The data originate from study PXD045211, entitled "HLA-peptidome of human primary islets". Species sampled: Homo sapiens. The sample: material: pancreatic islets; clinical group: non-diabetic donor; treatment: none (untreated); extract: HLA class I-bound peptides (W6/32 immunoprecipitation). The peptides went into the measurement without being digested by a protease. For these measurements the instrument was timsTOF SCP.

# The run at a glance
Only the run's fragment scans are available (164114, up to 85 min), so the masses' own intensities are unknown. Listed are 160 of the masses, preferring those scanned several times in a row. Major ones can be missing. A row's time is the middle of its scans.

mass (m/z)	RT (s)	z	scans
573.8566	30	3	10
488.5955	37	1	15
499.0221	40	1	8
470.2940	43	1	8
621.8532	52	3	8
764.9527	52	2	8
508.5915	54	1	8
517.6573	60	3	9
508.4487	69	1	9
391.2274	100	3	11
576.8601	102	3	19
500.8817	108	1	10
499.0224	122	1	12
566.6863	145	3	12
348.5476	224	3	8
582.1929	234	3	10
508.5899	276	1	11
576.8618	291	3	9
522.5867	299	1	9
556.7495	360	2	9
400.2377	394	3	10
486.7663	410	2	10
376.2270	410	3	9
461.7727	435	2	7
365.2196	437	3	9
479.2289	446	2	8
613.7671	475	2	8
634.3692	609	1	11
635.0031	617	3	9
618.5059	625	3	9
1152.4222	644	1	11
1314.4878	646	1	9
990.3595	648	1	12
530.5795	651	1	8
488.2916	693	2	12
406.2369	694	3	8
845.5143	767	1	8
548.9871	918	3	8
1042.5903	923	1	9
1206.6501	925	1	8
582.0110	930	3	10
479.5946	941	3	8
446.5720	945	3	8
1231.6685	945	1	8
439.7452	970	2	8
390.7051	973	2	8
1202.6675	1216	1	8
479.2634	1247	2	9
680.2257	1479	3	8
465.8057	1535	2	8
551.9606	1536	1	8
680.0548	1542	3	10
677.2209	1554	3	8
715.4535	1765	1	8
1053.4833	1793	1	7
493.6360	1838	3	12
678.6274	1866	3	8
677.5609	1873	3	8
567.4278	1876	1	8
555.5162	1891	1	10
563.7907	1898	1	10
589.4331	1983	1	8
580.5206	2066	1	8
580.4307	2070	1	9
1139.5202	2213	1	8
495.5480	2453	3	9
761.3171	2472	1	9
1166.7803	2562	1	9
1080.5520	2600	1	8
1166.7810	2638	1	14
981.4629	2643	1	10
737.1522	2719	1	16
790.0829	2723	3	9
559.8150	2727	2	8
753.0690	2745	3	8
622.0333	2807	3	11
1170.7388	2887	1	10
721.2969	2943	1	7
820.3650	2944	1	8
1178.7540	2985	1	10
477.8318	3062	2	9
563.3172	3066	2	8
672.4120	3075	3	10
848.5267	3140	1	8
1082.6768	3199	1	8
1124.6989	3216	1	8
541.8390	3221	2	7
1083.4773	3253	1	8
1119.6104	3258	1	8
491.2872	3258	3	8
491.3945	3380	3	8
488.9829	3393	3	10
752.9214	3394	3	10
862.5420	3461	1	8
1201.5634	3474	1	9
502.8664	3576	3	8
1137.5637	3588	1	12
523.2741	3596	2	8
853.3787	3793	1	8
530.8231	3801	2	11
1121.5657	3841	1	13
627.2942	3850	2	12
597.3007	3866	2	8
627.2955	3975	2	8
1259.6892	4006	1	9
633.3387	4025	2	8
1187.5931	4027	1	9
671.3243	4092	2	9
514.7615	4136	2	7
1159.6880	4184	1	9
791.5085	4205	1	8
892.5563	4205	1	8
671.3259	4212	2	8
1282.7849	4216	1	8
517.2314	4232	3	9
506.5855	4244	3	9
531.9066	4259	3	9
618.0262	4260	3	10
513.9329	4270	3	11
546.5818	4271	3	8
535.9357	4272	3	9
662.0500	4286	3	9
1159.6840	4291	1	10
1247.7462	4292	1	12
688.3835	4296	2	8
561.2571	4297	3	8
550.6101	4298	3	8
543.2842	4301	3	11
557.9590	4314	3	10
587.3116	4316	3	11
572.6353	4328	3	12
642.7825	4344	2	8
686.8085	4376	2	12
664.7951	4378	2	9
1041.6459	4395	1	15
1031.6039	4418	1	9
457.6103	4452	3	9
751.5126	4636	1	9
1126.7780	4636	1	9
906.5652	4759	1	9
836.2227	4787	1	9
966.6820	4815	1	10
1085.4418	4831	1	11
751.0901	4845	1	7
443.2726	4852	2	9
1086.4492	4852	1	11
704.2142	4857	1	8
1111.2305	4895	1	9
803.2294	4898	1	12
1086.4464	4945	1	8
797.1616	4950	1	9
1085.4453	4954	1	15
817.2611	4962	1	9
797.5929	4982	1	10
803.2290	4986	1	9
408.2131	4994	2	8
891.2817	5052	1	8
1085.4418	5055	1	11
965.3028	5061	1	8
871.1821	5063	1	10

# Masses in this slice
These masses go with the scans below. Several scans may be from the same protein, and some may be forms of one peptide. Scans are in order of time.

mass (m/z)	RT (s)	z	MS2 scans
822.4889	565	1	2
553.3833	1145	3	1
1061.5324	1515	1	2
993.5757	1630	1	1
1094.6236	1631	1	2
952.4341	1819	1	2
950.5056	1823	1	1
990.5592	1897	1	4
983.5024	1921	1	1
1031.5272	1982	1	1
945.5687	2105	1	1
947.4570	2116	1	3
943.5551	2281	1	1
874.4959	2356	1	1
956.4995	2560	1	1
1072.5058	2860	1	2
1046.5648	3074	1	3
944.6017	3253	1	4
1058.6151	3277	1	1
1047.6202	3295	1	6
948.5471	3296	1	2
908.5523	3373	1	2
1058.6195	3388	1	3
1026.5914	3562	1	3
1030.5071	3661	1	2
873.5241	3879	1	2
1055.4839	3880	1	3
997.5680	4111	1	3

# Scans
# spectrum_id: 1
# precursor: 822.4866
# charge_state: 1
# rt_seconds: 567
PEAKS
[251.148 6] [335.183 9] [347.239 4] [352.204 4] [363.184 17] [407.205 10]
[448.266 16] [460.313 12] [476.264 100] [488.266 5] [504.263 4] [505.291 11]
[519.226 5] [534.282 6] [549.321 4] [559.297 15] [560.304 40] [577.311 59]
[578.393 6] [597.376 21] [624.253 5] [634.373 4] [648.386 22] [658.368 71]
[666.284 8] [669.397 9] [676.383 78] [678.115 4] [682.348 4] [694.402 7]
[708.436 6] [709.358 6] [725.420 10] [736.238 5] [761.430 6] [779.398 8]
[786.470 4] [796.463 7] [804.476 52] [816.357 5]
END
Assigned peaks:
int. HL 251.15
a4 335.18
y3 347.24
int. HLT 352.20
b4 363.18
a5 448.27
y4 460.31
b5 476.26
a6 549.32
b6-H2O 559.30
b6 577.31
y5 597.38
a7 648.39
b7-H2O 658.37
b7 676.38
y7 725.42
p-H2O 804.48
Putative IDs: {"PGAHLTVK": "secure"}

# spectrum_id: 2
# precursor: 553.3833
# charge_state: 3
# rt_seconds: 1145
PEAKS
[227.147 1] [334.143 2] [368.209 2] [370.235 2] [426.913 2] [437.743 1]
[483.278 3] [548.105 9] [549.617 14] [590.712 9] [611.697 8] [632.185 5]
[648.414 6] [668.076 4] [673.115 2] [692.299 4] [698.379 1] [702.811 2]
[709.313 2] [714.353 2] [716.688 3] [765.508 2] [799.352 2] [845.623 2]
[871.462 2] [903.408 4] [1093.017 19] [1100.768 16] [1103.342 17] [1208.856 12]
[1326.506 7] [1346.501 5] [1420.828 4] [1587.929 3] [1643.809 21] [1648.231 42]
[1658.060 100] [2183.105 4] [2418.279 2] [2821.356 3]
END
Assigned peaks: none
Putative IDs: no confident match

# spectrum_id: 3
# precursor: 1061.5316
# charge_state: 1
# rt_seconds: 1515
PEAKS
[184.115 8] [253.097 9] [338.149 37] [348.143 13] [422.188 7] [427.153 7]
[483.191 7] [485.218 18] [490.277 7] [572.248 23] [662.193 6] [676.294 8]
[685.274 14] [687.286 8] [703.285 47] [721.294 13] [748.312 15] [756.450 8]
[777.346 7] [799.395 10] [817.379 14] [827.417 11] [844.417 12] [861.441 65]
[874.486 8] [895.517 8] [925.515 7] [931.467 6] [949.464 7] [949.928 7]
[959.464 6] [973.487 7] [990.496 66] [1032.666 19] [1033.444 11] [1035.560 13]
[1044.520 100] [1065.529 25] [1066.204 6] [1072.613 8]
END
Assigned peaks:
b3 338.15
b4 485.22
y4 490.28
b5 572.25
b6-H2O 685.27
b6 703.29
y7-NH3 844.42
y7 861.44
y8-NH3 973.49
y8 990.50
p-NH3 1044.52
Putative IDs: {"AEHFSMIRA": "secure"}

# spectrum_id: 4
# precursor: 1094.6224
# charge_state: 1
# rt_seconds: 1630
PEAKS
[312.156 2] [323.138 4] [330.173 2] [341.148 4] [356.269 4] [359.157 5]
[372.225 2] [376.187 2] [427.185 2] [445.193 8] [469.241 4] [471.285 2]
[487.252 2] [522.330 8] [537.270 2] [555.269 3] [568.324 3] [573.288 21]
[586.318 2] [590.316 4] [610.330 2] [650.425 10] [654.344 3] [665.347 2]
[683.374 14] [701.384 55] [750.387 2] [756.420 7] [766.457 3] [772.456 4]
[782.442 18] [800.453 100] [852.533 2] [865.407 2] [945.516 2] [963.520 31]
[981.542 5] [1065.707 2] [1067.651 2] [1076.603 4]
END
Assigned peaks:
int. KKV 356.27
int. DDK 359.16
int. DKK 372.23
b4-H2O 427.19
b4 445.19
int. DDKK 487.25
y4 522.33
b5 573.29
y5 650.43
b6-H2O 683.37
b6 701.38
a7 772.46
b7-H2O 782.44
b7 800.45
b8 963.52
p-H2O 1076.60
Putative IDs: {"TLDDKKVYL": "secure"}

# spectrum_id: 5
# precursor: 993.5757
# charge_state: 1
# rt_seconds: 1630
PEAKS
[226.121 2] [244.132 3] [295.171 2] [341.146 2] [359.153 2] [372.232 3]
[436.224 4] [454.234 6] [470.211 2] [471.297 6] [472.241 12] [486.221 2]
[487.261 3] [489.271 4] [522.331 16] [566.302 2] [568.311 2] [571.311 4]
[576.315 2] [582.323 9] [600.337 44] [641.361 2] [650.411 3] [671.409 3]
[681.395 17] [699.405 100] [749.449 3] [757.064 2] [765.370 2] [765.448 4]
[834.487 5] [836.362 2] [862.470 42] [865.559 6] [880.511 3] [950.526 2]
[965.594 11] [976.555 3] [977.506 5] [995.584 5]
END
Compared with scan 4, this peptide measures about 101.05 Da lighter. Shared peaks include scan 4's y4. Shifted by that mass: that scan's b5 to 472.24 (b4 here), b6 to 600.34 (b5 here), b7 to 699.41 (b6 here), b8 to 862.47 (b7 here).
Assigned peaks:
int. DK 244.13
int. DDK 359.15
b4-H2O 454.23
int. DKKV 471.30
b4 472.24
y4 522.33
b5-H2O 582.32
b5 600.34
a6 671.41
b6-H2O 681.40
b6 699.41
y6 765.45
b7 862.47
Putative IDs: {"LDDKKVYL": "secure"}

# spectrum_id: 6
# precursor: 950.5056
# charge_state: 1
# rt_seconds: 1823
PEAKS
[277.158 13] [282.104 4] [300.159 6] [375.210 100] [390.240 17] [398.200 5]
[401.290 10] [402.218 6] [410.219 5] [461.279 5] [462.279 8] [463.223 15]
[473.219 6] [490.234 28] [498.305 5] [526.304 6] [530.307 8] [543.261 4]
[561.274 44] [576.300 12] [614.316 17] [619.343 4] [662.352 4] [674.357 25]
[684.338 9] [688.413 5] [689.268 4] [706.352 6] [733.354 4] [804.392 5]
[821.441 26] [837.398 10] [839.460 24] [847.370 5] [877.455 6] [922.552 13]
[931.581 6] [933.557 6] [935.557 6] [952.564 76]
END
Assigned peaks:
b2 277.16
int. LAD 300.16
y3 375.21
b3 390.24
b4 461.28
int. YLAD 463.22
y4-NH3 473.22
y4 490.23
y5-H2O 543.26
y5 561.27
b5 576.30
y6 674.36
b7 804.39
y7 837.40
Putative IDs: {"LYLADPMK": "secure"}

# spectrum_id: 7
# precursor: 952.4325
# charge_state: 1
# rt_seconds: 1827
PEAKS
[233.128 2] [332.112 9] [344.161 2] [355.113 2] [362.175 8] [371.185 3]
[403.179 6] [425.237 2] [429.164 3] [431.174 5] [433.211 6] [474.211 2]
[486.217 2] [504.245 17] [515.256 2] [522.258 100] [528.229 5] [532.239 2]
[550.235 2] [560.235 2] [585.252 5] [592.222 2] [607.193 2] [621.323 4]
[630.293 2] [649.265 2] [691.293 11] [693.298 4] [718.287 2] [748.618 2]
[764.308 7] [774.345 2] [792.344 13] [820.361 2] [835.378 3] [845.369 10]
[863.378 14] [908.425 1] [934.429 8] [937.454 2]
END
Assigned peaks:
b3 332.11
int. PYT-H2O 344.16
int. PYT 362.18
a4 403.18
b4 431.17
int. PYTA 433.21
y5-H2O 504.25
y5 522.26
b5 528.23
y6 621.32
b6 691.29
b7-H2O 774.35
b7 792.34
a8 835.38
b8-H2O 845.37
b8 863.38
p-H2O 934.43
Putative IDs: {"SEDVPYTAA": "secure"}

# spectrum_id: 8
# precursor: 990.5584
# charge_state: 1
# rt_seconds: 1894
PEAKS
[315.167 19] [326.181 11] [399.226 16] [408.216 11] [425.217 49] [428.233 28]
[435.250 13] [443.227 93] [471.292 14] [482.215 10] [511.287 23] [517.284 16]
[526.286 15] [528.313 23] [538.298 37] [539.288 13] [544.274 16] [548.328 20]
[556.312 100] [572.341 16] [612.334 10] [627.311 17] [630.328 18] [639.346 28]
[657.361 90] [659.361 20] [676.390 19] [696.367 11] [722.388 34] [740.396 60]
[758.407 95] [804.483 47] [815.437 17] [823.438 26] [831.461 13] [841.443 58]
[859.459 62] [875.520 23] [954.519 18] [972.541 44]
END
Assigned peaks:
b3 315.17
b4-H2O 425.22
y4 435.25
b4 443.23
int. KQLT 471.29
a5 528.31
b5-H2O 538.30
b5-NH3 539.29
y5 548.33
b5 556.31
b6-H2O 639.35
b6 657.36
y6-NH3 659.36
y6 676.39
b7-H2O 740.40
b7 758.41
y7 804.48
a8 831.46
b8-H2O 841.44
b8 859.46
y8 875.52
p-H2O 972.54
Putative IDs: {"DAKQLTTTI": "secure"}

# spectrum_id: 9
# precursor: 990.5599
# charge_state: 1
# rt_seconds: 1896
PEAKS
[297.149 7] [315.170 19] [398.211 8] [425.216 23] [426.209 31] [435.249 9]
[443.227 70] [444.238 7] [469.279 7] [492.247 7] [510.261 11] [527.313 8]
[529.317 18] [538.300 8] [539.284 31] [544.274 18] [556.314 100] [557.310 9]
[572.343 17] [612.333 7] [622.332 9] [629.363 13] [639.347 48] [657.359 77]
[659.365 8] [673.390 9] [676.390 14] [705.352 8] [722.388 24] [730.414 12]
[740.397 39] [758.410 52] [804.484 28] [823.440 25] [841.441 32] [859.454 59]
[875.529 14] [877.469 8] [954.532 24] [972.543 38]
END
The same precursor as scan 8 and at about the same time. Recurring here: that scan's b5, b6, b7, b8, y4, y6, y7 and y8.
Assigned peaks:
b3 315.17
b4-H2O 425.22
b4-NH3 426.21
y4 435.25
b4 443.23
b4 iso1 444.24
b5-H2O 538.30
b5-NH3 539.28
b5 556.31
b5 iso1 557.31
a6 629.36
b6-H2O 639.35
b6 657.36
y6-NH3 659.37
y6 676.39
a7 730.41
b7-H2O 740.40
b7 758.41
y7 804.48
b8-H2O 841.44
b8 859.45
y8 875.53
p-H2O 972.54
Putative IDs: {"DAKQLTTTI": "secure"}

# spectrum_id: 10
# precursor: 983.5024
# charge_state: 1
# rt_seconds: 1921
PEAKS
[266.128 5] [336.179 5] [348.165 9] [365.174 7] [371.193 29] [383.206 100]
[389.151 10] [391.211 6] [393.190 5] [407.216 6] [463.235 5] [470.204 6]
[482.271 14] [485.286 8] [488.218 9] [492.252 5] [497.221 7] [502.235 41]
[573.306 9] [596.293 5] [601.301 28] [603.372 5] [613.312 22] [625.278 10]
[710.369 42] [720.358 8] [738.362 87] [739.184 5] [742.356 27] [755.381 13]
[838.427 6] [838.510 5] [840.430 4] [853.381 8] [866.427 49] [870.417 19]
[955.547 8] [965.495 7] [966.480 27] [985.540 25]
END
Assigned peaks:
int. HQ 266.13
b3 371.19
y3 383.21
int. QEM 389.15
y4 482.27
int. QEMV 488.22
int. EMVH 497.22
b4 502.24
a5 573.31
y5-NH3 596.29
b5 601.30
y5 613.31
a6 710.37
b6-H2O 720.36
b6 738.36
y6 742.36
a7 838.43
y7-NH3 853.38
b7 866.43
y7 870.42
p-H2O 965.50
p-NH3 966.48
Putative IDs: {"LQEMVHQV": "secure"}

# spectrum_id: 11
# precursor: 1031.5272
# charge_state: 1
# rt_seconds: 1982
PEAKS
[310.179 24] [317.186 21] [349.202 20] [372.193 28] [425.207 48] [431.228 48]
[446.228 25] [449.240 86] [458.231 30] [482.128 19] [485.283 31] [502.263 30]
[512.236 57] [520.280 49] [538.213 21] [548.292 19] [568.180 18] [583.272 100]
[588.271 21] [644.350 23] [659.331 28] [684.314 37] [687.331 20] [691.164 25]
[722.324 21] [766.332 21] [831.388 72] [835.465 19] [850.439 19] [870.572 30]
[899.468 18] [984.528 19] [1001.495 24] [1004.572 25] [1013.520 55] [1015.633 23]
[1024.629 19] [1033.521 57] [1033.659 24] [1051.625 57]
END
Assigned peaks:
y2 310.18
y3 425.21
b4-H2O 431.23
b4 449.24
b5-H2O 502.26
y4 512.24
b5 520.28
y5 583.27
y6 684.31
b7 722.32
y7 831.39
p-H2O 1013.52
Putative IDs: {"SLFTASDYK": "secure"}

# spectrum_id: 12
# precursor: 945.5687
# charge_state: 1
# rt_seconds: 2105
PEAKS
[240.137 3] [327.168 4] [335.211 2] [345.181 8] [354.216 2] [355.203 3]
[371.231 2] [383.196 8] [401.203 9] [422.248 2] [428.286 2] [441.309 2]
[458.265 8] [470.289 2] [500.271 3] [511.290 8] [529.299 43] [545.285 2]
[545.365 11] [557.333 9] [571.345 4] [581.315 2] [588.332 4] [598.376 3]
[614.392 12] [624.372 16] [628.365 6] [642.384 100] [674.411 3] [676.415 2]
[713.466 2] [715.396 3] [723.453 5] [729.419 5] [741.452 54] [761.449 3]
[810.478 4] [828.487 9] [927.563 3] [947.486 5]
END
Assigned peaks:
int. SEK-H2O 327.17
int. SEK 345.18
int. EKI 371.23
b4-H2O 383.20
b4 401.20
int. KIVS 428.29
int. LSEK 458.27
b5-H2O 511.29
b5 529.30
y5 545.37
a6 614.39
b6-H2O 624.37
b6 642.38
y6 674.41
a7 713.47
b7 741.45
y7 761.45
b8-H2O 810.48
b8 828.49
p-H2O 927.56
Putative IDs: {"ALSEKIVSV": "probable"}

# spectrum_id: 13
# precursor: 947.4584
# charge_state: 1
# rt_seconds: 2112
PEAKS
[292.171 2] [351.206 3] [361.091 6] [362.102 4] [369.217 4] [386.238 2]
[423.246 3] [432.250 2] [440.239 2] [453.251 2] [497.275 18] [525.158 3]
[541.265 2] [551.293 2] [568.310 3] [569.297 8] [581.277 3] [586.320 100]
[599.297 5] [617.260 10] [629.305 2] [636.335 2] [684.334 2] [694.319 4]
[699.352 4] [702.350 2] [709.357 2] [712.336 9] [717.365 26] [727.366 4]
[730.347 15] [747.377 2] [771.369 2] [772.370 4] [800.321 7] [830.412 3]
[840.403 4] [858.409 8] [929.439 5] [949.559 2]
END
Assigned peaks:
int. PGTL 369.22
y4 432.25
int. PGTLQ 497.28
y6-H2O 568.31
y6-NH3 569.30
y6 586.32
b6 617.26
y7-H2O 699.35
a7 702.35
b7-H2O 712.34
y7 717.37
b7 730.35
a8 830.41
b8-H2O 840.40
b8 858.41
p-H2O 929.44
Putative IDs: {"TEMPGTLQA": "secure"}

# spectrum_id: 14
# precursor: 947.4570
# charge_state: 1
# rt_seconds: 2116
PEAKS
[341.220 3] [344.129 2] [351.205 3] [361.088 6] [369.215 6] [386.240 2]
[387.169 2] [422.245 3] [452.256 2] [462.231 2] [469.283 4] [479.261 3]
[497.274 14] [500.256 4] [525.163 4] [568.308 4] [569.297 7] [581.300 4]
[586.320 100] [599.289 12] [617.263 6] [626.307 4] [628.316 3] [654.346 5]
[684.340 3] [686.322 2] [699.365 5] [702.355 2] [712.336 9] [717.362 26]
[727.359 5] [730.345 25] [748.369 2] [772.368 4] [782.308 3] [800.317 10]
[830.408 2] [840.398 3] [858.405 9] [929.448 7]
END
The same precursor as scan 13 and at about the same time. Recurring here: that scan's b6, b7, b8, y6 and y7.
Assigned peaks:
int. PGTL 369.22
int. MPGT 387.17
int. PGTLQ 497.27
y6-H2O 568.31
y6-NH3 569.30
y6 586.32
b6 617.26
a7 702.36
b7-H2O 712.34
y7 717.36
b7 730.35
a8 830.41
b8-H2O 840.40
b8 858.41
p-H2O 929.45
Putative IDs: {"TEMPGTLQA": "secure"}

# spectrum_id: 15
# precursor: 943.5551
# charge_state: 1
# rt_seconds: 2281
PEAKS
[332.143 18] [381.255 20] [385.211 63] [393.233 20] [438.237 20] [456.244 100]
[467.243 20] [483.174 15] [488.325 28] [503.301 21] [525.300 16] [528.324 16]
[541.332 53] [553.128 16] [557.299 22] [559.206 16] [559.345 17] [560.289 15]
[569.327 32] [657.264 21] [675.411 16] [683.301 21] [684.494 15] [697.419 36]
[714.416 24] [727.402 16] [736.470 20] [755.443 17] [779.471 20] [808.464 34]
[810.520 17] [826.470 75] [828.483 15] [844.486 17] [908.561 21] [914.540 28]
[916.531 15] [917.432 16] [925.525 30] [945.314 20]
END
Assigned peaks:
b4 385.21
b5-H2O 438.24
b5 456.24
y5-H2O 541.33
y5 559.35
b6 569.33
b7 697.42
b8-H2O 808.46
b8 826.47
p-H2O 925.53
Putative IDs: {"ALAEALKEV": "secure"}

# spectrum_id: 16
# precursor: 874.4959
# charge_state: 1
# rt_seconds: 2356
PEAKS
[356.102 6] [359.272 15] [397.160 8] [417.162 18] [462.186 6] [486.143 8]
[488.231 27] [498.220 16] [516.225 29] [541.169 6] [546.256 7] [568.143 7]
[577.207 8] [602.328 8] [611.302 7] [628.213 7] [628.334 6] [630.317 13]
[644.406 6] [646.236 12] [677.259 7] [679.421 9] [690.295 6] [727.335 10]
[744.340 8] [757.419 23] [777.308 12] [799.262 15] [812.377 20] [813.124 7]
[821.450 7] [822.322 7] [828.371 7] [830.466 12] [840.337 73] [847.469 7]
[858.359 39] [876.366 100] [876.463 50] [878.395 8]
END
Assigned peaks:
y3 359.27
b4 417.16
b5-H2O 498.22
b5 516.23
b6-H2O 611.30
y6 644.41
b7 757.42
Putative IDs: {"TEEGVIKV": "probable"}

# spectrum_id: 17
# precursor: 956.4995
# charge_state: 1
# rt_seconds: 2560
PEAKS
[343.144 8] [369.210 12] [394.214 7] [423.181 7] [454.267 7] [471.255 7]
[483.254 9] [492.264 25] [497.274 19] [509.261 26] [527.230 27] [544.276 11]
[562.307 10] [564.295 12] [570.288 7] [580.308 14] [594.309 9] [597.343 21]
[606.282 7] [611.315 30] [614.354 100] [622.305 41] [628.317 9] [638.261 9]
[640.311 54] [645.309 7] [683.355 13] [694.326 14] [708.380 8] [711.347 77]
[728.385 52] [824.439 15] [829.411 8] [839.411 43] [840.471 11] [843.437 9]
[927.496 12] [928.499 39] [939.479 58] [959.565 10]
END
Assigned peaks:
b3 343.14
int. PSLA 369.21
int. PSLAQ 497.27
b5 527.23
int. PNPSLA 580.31
y6 614.35
b6-H2O 622.31
b6 640.31
a7 683.36
b7-NH3 694.33
b7 711.35
y7 728.39
b8 839.41
p-NH3 939.48
Putative IDs: {"MPNPSLAQV": "secure"}

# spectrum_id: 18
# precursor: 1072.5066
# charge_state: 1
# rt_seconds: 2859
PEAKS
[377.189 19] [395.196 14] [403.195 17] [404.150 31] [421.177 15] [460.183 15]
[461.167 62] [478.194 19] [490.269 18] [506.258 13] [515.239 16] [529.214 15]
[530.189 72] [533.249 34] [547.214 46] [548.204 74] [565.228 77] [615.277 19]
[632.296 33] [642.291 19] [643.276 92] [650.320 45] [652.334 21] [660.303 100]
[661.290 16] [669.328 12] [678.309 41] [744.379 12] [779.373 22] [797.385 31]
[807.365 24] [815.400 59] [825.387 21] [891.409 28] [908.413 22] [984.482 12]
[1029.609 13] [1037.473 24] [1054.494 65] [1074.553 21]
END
Assigned peaks:
y4-H2O 377.19
y4 395.20
b3 421.18
b4 478.19
y5-H2O 490.27
b5-H2O 547.21
b5-NH3 548.20
b5 565.23
a6 650.32
y7 652.33
b6-H2O 660.30
b6-NH3 661.29
b6 678.31
y8-H2O 797.39
b7-H2O 807.37
y8 815.40
b7 825.39
b8-H2O 908.41
p-H2O 1054.49
Putative IDs: {"QEYGSIFTGA": "secure"}

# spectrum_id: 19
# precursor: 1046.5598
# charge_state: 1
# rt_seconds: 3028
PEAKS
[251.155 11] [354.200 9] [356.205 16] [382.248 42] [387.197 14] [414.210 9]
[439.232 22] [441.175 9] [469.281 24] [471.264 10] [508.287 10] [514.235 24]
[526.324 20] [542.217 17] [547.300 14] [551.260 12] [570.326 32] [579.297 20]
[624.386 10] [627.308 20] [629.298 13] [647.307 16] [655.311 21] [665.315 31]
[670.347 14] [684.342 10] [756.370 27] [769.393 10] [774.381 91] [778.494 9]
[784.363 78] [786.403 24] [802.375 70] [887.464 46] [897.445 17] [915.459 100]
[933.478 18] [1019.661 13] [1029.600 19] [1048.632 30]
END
Assigned peaks:
int. HL 251.16
y3 382.25
int. TSHL 439.23
int. DTSH 441.18
y4 469.28
y5 570.33
b6-H2O 647.31
b6 665.32
a7 774.38
b7-H2O 784.36
y7 786.40
b7 802.38
a8 887.46
b8-H2O 897.45
b8 915.46
Putative IDs: {"FLTDTSHLL": "secure"}

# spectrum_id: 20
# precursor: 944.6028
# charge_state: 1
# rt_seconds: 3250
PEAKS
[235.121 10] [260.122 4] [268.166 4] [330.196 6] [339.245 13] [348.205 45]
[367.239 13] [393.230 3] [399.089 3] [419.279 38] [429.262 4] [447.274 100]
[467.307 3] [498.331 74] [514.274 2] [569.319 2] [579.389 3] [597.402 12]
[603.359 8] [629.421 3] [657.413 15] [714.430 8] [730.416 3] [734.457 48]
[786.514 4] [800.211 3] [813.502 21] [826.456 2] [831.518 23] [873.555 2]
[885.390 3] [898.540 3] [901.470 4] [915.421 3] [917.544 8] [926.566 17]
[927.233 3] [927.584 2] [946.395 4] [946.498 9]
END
Assigned peaks:
int. PH 235.12
int. PLG 268.17
b3 348.21
int. VPLG 367.24
a4 419.28
b4-H2O 429.26
b4 447.27
y5 498.33
y6 597.40
a6 629.42
b6 657.41
b7 714.43
y7 734.46
b8 813.50
y8 831.52
Putative IDs: {"LPHVPLGVI": "secure"}

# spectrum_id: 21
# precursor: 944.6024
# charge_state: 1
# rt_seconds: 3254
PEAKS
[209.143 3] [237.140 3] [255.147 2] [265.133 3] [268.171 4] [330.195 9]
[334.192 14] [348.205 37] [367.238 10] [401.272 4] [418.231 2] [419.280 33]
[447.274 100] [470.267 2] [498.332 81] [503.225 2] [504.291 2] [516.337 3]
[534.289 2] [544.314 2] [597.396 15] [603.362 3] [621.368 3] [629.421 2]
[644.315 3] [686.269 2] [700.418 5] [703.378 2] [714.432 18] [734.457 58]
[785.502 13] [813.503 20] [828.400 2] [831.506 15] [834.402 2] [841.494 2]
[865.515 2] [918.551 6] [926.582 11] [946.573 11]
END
The same precursor as scan 20 and at about the same time. Shared peaks include scan 20's b3, b4, b7, b8, y5, y6, y7 and y8.
Assigned peaks:
int. PLG 268.17
int. PHV 334.19
b3 348.21
int. VPLG 367.24
y4 401.27
a4 419.28
b4 447.27
y5 498.33
a5 516.34
b5 544.31
y6 597.40
b7 714.43
y7 734.46
a8 785.50
b8 813.50
y8 831.51
p-H2O 926.58
Putative IDs: {"LPHVPLGVI": "secure"}

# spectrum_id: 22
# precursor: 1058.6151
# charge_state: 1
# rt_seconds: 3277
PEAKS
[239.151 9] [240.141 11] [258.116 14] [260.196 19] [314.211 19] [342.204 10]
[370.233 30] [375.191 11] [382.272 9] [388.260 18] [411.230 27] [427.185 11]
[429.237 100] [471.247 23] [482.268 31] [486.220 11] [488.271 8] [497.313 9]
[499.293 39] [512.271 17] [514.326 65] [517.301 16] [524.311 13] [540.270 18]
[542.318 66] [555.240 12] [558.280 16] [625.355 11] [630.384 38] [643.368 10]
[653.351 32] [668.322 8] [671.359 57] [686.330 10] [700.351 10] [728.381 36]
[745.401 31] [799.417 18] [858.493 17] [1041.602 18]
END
Assigned peaks:
y2 260.20
b3 314.21
int. LLD 342.20
y3 388.26
b4-H2O 411.23
b4 429.24
int. LDLE 471.25
int. DLEQ 486.22
y4-H2O 499.29
a5 514.33
y4 517.30
b5-H2O 524.31
b5 542.32
y5 630.38
a6 643.37
b6-H2O 653.35
b6 671.36
y6-NH3 728.38
y6 745.40
b7 799.42
y7 858.49
p-NH3 1041.60
Putative IDs: {"SLLDLEQKL": "secure"}

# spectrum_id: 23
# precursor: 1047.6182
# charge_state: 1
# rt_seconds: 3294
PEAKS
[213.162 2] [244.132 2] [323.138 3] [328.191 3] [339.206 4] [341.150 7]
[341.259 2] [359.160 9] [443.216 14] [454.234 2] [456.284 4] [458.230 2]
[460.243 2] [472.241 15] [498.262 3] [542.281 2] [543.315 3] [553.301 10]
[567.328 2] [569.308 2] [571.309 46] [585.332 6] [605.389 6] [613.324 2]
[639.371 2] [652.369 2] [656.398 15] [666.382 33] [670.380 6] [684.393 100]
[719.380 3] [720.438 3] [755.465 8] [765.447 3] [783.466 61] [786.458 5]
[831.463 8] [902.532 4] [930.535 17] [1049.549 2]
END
Assigned peaks:
b2 213.16
int. DK 244.13
b3 328.19
int. KLV 341.26
int. DDK 359.16
b4 443.22
int. DKLV 456.28
int. LDDK 472.24
a5 543.32
b5-H2O 553.30
b5 571.31
y5 605.39
a6 656.40
b6-H2O 666.38
b6 684.39
y6 720.44
a7 755.47
b7-H2O 765.45
b7 783.47
a8 902.53
b8 930.54
Putative IDs: {"VLDDKLVFV": "secure"}

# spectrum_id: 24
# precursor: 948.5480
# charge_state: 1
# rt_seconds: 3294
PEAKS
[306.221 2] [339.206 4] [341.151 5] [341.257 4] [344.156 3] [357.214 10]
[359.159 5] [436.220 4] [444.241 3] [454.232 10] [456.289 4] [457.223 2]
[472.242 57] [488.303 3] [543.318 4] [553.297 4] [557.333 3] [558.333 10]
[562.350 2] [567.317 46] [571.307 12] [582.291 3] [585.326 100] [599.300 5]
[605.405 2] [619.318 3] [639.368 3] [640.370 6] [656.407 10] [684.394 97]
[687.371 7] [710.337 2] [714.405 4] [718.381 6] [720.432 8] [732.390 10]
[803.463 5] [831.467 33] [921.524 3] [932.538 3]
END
Against scan 23, the neutral mass is about 99.07 Da lighter. Shared peaks include scan 23's y6. Moved by the same mass: that scan's b5 to 472.24 (b4 here), b6 to 585.33 (b5 here), b7 to 684.39 (b6 here), b8 to 831.47 (b7 here).
Assigned peaks:
int. KLV 341.26
int. DKL 357.21
int. DDK 359.16
a4 444.24
b4-H2O 454.23
int. DKLV 456.29
b4 472.24
a5 557.33
b5-H2O 567.32
b5 585.33
y5 605.41
a6 656.41
b6 684.39
y6 720.43
a7 803.46
b7 831.47
Putative IDs: {"LDDKLVFV": "probable", "KEVDIVFV": "outside chance"}

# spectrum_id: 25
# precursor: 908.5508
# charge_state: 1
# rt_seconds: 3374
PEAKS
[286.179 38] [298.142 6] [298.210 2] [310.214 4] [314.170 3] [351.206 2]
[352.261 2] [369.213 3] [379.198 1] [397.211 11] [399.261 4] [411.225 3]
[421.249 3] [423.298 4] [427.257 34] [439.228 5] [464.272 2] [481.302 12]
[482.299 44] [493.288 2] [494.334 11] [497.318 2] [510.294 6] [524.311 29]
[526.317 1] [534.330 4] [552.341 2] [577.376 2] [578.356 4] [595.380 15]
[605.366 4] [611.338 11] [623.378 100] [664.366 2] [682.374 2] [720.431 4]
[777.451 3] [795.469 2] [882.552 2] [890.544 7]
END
Assigned peaks:
y3 286.18
int. AEP 298.14
b3 298.21
int. LAE 314.17
int. PVPG 351.21
int. AEPV 397.21
a4 399.26
int. LAEP 411.23
b4 427.26
y5 482.30
b5 524.31
a6 595.38
b6-H2O 605.37
y6 611.34
b6 623.38
y7-H2O 664.37
y7 682.37
b7 720.43
b8 777.45
y8 795.47
p-H2O 890.54
Putative IDs: {"LLAEPVPGI": "secure"}

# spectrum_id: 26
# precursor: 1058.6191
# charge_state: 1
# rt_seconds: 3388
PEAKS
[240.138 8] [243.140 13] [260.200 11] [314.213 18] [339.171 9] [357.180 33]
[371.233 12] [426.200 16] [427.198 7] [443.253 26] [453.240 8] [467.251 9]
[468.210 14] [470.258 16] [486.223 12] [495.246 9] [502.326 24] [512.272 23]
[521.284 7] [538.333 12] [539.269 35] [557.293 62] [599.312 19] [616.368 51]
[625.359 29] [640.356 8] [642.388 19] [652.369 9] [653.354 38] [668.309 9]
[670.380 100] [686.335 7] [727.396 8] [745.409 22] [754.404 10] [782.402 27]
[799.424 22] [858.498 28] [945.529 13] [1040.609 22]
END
Assigned peaks:
int. LE 243.14
y2 260.20
b3 314.21
int. LEN-H2O 339.17
int. LEN 357.18
y3-H2O 371.23
b4 443.25
int. LLEN 470.26
int. ENLE 486.22
y4 502.33
b5 557.29
y5 616.37
a6 642.39
b6-H2O 652.37
b6-NH3 653.35
b6 670.38
y6-H2O 727.40
y6 745.41
b7-NH3 782.40
b7 799.42
y7 858.50
p-H2O 1040.61
Putative IDs: {"SLLENLEKI": "probable", "LSLENLEKI": "outside chance"}

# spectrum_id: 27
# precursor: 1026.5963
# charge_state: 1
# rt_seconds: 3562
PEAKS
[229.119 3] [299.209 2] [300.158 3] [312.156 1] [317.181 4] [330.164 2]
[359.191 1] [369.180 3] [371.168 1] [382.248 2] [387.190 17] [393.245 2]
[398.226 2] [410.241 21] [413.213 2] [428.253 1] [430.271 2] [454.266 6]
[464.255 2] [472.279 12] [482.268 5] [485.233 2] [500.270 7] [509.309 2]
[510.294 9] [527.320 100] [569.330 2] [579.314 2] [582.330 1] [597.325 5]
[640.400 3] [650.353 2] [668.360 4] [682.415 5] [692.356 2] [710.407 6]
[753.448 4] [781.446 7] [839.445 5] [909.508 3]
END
Assigned peaks:
int. LEG 300.16
y3 317.18
b3 330.16
a4 359.19
b4 387.19
int. PLAQ 410.24
y4 430.27
a5 472.28
b5-H2O 482.27
b5 500.27
y5-NH3 510.29
y5 527.32
a6 569.33
b6-H2O 579.31
b6 597.33
y6 640.40
a7 682.42
b7 710.41
a8 753.45
b8 781.45
b9 909.51
Putative IDs: {"SLEGIPLAQV": "secure"}

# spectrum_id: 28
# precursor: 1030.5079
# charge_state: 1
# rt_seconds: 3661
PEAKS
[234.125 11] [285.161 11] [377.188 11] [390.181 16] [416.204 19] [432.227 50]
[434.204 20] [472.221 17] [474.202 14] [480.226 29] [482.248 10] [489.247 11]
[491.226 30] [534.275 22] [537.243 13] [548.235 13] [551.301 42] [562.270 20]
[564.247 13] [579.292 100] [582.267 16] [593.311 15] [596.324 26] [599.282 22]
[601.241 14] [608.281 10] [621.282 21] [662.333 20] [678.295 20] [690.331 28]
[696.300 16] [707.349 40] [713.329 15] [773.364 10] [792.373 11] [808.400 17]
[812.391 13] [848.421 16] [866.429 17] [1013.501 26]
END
Assigned peaks:
int. FQT 377.19
int. NFQ 390.18
b4 432.23
y4-H2O 434.20
int. VNFQ 489.25
int. NFQT 491.23
a5 551.30
b5-NH3 562.27
b5 579.29
y5 599.28
b6-NH3 690.33
y6-NH3 696.30
b6 707.35
y6 713.33
b7 808.40
y7 812.39
Putative IDs: {"FAVNFQTGF": "secure"}

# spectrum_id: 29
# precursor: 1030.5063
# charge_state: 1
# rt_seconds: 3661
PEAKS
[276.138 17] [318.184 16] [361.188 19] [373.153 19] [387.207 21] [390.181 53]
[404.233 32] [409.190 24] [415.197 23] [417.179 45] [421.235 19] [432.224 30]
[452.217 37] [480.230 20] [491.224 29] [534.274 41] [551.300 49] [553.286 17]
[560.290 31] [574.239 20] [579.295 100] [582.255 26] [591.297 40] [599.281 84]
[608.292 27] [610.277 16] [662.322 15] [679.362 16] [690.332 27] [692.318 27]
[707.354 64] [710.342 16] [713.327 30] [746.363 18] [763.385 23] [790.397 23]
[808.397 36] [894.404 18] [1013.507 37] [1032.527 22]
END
Same precursor as scan 28 and at about the same time. Shared peaks include scan 28's b4, b5, b6, b7, y5 and y6.
Assigned peaks:
int. FQ 276.14
b3 318.18
int. VNF 361.19
int. NFQ 390.18
a4 404.23
b4-NH3 415.20
b4 432.22
y4 452.22
int. NFQT 491.22
a5 551.30
b5 579.30
y5-NH3 582.26
y5 599.28
a6 679.36
b6-NH3 690.33
b6 707.35
y6 713.33
b7-H2O 790.40
b7 808.40
Putative IDs: {"FAVNFQTGF": "secure"}

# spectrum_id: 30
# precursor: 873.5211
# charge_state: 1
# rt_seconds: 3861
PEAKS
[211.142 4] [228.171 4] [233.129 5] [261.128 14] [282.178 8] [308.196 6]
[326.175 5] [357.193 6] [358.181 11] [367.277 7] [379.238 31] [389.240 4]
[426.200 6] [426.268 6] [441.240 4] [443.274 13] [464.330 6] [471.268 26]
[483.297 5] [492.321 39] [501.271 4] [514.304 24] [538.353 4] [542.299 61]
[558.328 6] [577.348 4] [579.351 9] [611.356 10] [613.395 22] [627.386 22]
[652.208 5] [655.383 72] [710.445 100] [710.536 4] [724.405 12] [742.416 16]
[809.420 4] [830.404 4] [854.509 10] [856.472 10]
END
Assigned peaks:
int. PL 211.14
a2 233.13
b2 261.13
int. PLA 282.18
int. PPL 308.20
b3 358.18
int. PPLA 379.24
a4 443.27
b4 471.27
int. PPLAI 492.32
a5 514.30
b5 542.30
int. PPLAIS 579.35
y6 613.40
a6 627.39
b6 655.38
y7 710.45
b7-H2O 724.41
b7 742.42
p-NH3 856.47
Putative IDs: {"YPPLAISL": "secure"}

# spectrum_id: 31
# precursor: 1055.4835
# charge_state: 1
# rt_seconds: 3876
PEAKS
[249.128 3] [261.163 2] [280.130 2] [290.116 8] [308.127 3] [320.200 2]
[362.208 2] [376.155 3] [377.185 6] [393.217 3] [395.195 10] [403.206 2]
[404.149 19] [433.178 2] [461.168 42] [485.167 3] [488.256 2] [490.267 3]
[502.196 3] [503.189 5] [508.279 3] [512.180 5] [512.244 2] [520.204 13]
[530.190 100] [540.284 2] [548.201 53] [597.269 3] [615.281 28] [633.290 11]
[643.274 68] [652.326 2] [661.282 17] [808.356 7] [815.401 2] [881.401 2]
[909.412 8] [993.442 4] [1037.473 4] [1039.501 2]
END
Relative to scan 18, this peptide measures about 17.02 Da lighter. Shared peaks include scan 18's y4, y7 and y8. Moved by the same mass: that scan's b3 to 404.15, b4 to 461.17, b5 to 548.20, b6 to 661.28, b7 to 808.36.
Assigned peaks:
int. FT 249.13
int. IF 261.16
int. YGS-H2O 290.12
int. YGS 308.13
int. IFT 362.21
a3 376.16
y4-H2O 377.19
y4 395.20
b3 404.15
a4 433.18
b4 461.17
y5-H2O 490.27
y5 508.28
a5 520.20
b5-H2O 530.19
b5 548.20
a6 633.29
b6-H2O 643.27
y7 652.33
b6 661.28
b7 808.36
y8 815.40
a8 881.40
b8 909.41
p-H2O 1037.47
Putative IDs: {"(-17.03)-QEYGSIFTGA": "secure"}

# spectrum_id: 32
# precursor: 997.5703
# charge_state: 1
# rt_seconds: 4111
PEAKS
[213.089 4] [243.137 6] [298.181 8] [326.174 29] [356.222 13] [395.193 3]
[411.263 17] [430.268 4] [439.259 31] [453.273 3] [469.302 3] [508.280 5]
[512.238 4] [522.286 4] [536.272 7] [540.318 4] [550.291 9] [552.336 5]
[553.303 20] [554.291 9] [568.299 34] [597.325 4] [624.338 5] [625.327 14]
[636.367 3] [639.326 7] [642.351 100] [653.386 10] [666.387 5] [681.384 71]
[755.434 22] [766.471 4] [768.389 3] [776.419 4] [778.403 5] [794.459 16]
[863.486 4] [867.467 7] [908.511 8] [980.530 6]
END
Assigned peaks:
int. PD 213.09
b2 243.14
int. IPD 326.17
b3 356.22
y4 430.27
int. IPDI 439.26
b4 453.27
b5-H2O 550.29
int. PDILN 553.30
b5 568.30
y6-H2O 624.34
y6-NH3 625.33
y6 642.35
a6 653.39
b6 681.38
y7 755.43
a7 766.47
b7 794.46
b8 908.51
p-NH3 980.53
Putative IDs: {"LEIPDILNA": "secure"}

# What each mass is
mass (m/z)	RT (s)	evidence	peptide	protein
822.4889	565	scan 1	PGAHLTVK	HNRNPA3 (or a close relative)
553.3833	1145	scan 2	unknown	-
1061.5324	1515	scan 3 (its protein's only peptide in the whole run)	AEHFSMIRA	MEX3C (or a close relative) (rests on one peptide)
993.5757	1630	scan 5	LDDKKVYL	CCDC93
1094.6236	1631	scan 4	TLDDKKVYL	CCDC93
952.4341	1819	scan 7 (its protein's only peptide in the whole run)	SEDVPYTAA	ATP6AP1 (rests on one peptide)
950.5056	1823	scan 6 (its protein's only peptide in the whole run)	LYLADPMK	SRP9 (rests on one peptide)
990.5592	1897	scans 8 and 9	DAKQLTTTI	NEDD9
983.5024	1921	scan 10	LQEMVHQV	NEDD9
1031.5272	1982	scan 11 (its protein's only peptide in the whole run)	SLFTASDYK	MORF4L2 (rests on one peptide)
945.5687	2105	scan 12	ALSEKIVSV	CCDC93
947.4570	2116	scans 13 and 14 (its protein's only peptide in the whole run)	TEMPGTLQA	SPTBN2 (rests on one peptide)
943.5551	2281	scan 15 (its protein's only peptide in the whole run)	ALAEALKEV	SHQ1 (rests on one peptide)
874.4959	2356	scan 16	TEEGVIKV	GTPBP4
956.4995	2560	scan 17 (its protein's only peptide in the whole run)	MPNPSLAQV	HAUS1 (rests on one peptide)
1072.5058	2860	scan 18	QEYGSIFTGA	WASHC1 (or a close relative)
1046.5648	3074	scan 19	FLTDTSHLL	SYNE2
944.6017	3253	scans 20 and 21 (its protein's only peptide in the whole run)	LPHVPLGVI	AUP1 (rests on one peptide)
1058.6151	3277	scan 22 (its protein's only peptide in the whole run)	SLLDLEQKL	PEX3 (rests on one peptide)
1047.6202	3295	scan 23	VLDDKLVFV	ANO6
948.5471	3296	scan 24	LDDKLVFV	ANO6
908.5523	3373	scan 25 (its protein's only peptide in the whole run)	LLAEPVPGI	UBE2N (or a close relative) (rests on one peptide)
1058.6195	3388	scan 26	SLLENLEKI	-
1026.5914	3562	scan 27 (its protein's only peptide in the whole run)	SLEGIPLAQV	HERC3 (or a close relative) (rests on one peptide)
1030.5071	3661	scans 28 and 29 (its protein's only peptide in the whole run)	FAVNFQTGF	LGALS9 (rests on one peptide)
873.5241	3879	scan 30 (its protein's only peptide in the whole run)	YPPLAISL	CUX1 (rests on one peptide)
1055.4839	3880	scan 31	(-17.03)-QEYGSIFTGA	WASHC1 (or a close relative)
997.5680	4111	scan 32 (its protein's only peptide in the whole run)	LEIPDILNA	TMA16 (rests on one peptide)

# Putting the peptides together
- Scans 4, 5 and 12: 3 peptides of Coiled-coil domain-containing protein 93 (CCDC93, Q567U6). These scans cover residues 85-93 and 524-532 of its 631 residues.
- Scans 8, 9 and 10: 2 peptides of Enhancer of filamentation 1 (NEDD9, Q14511). These scans cover residues 541-549 and 807-814 of its 834 residues.
- Scans 23 and 24: 2 peptides of Anoctamin-6 (ANO6, Q4KMQ2). These scans cover residues 116-124 of its 910 residues.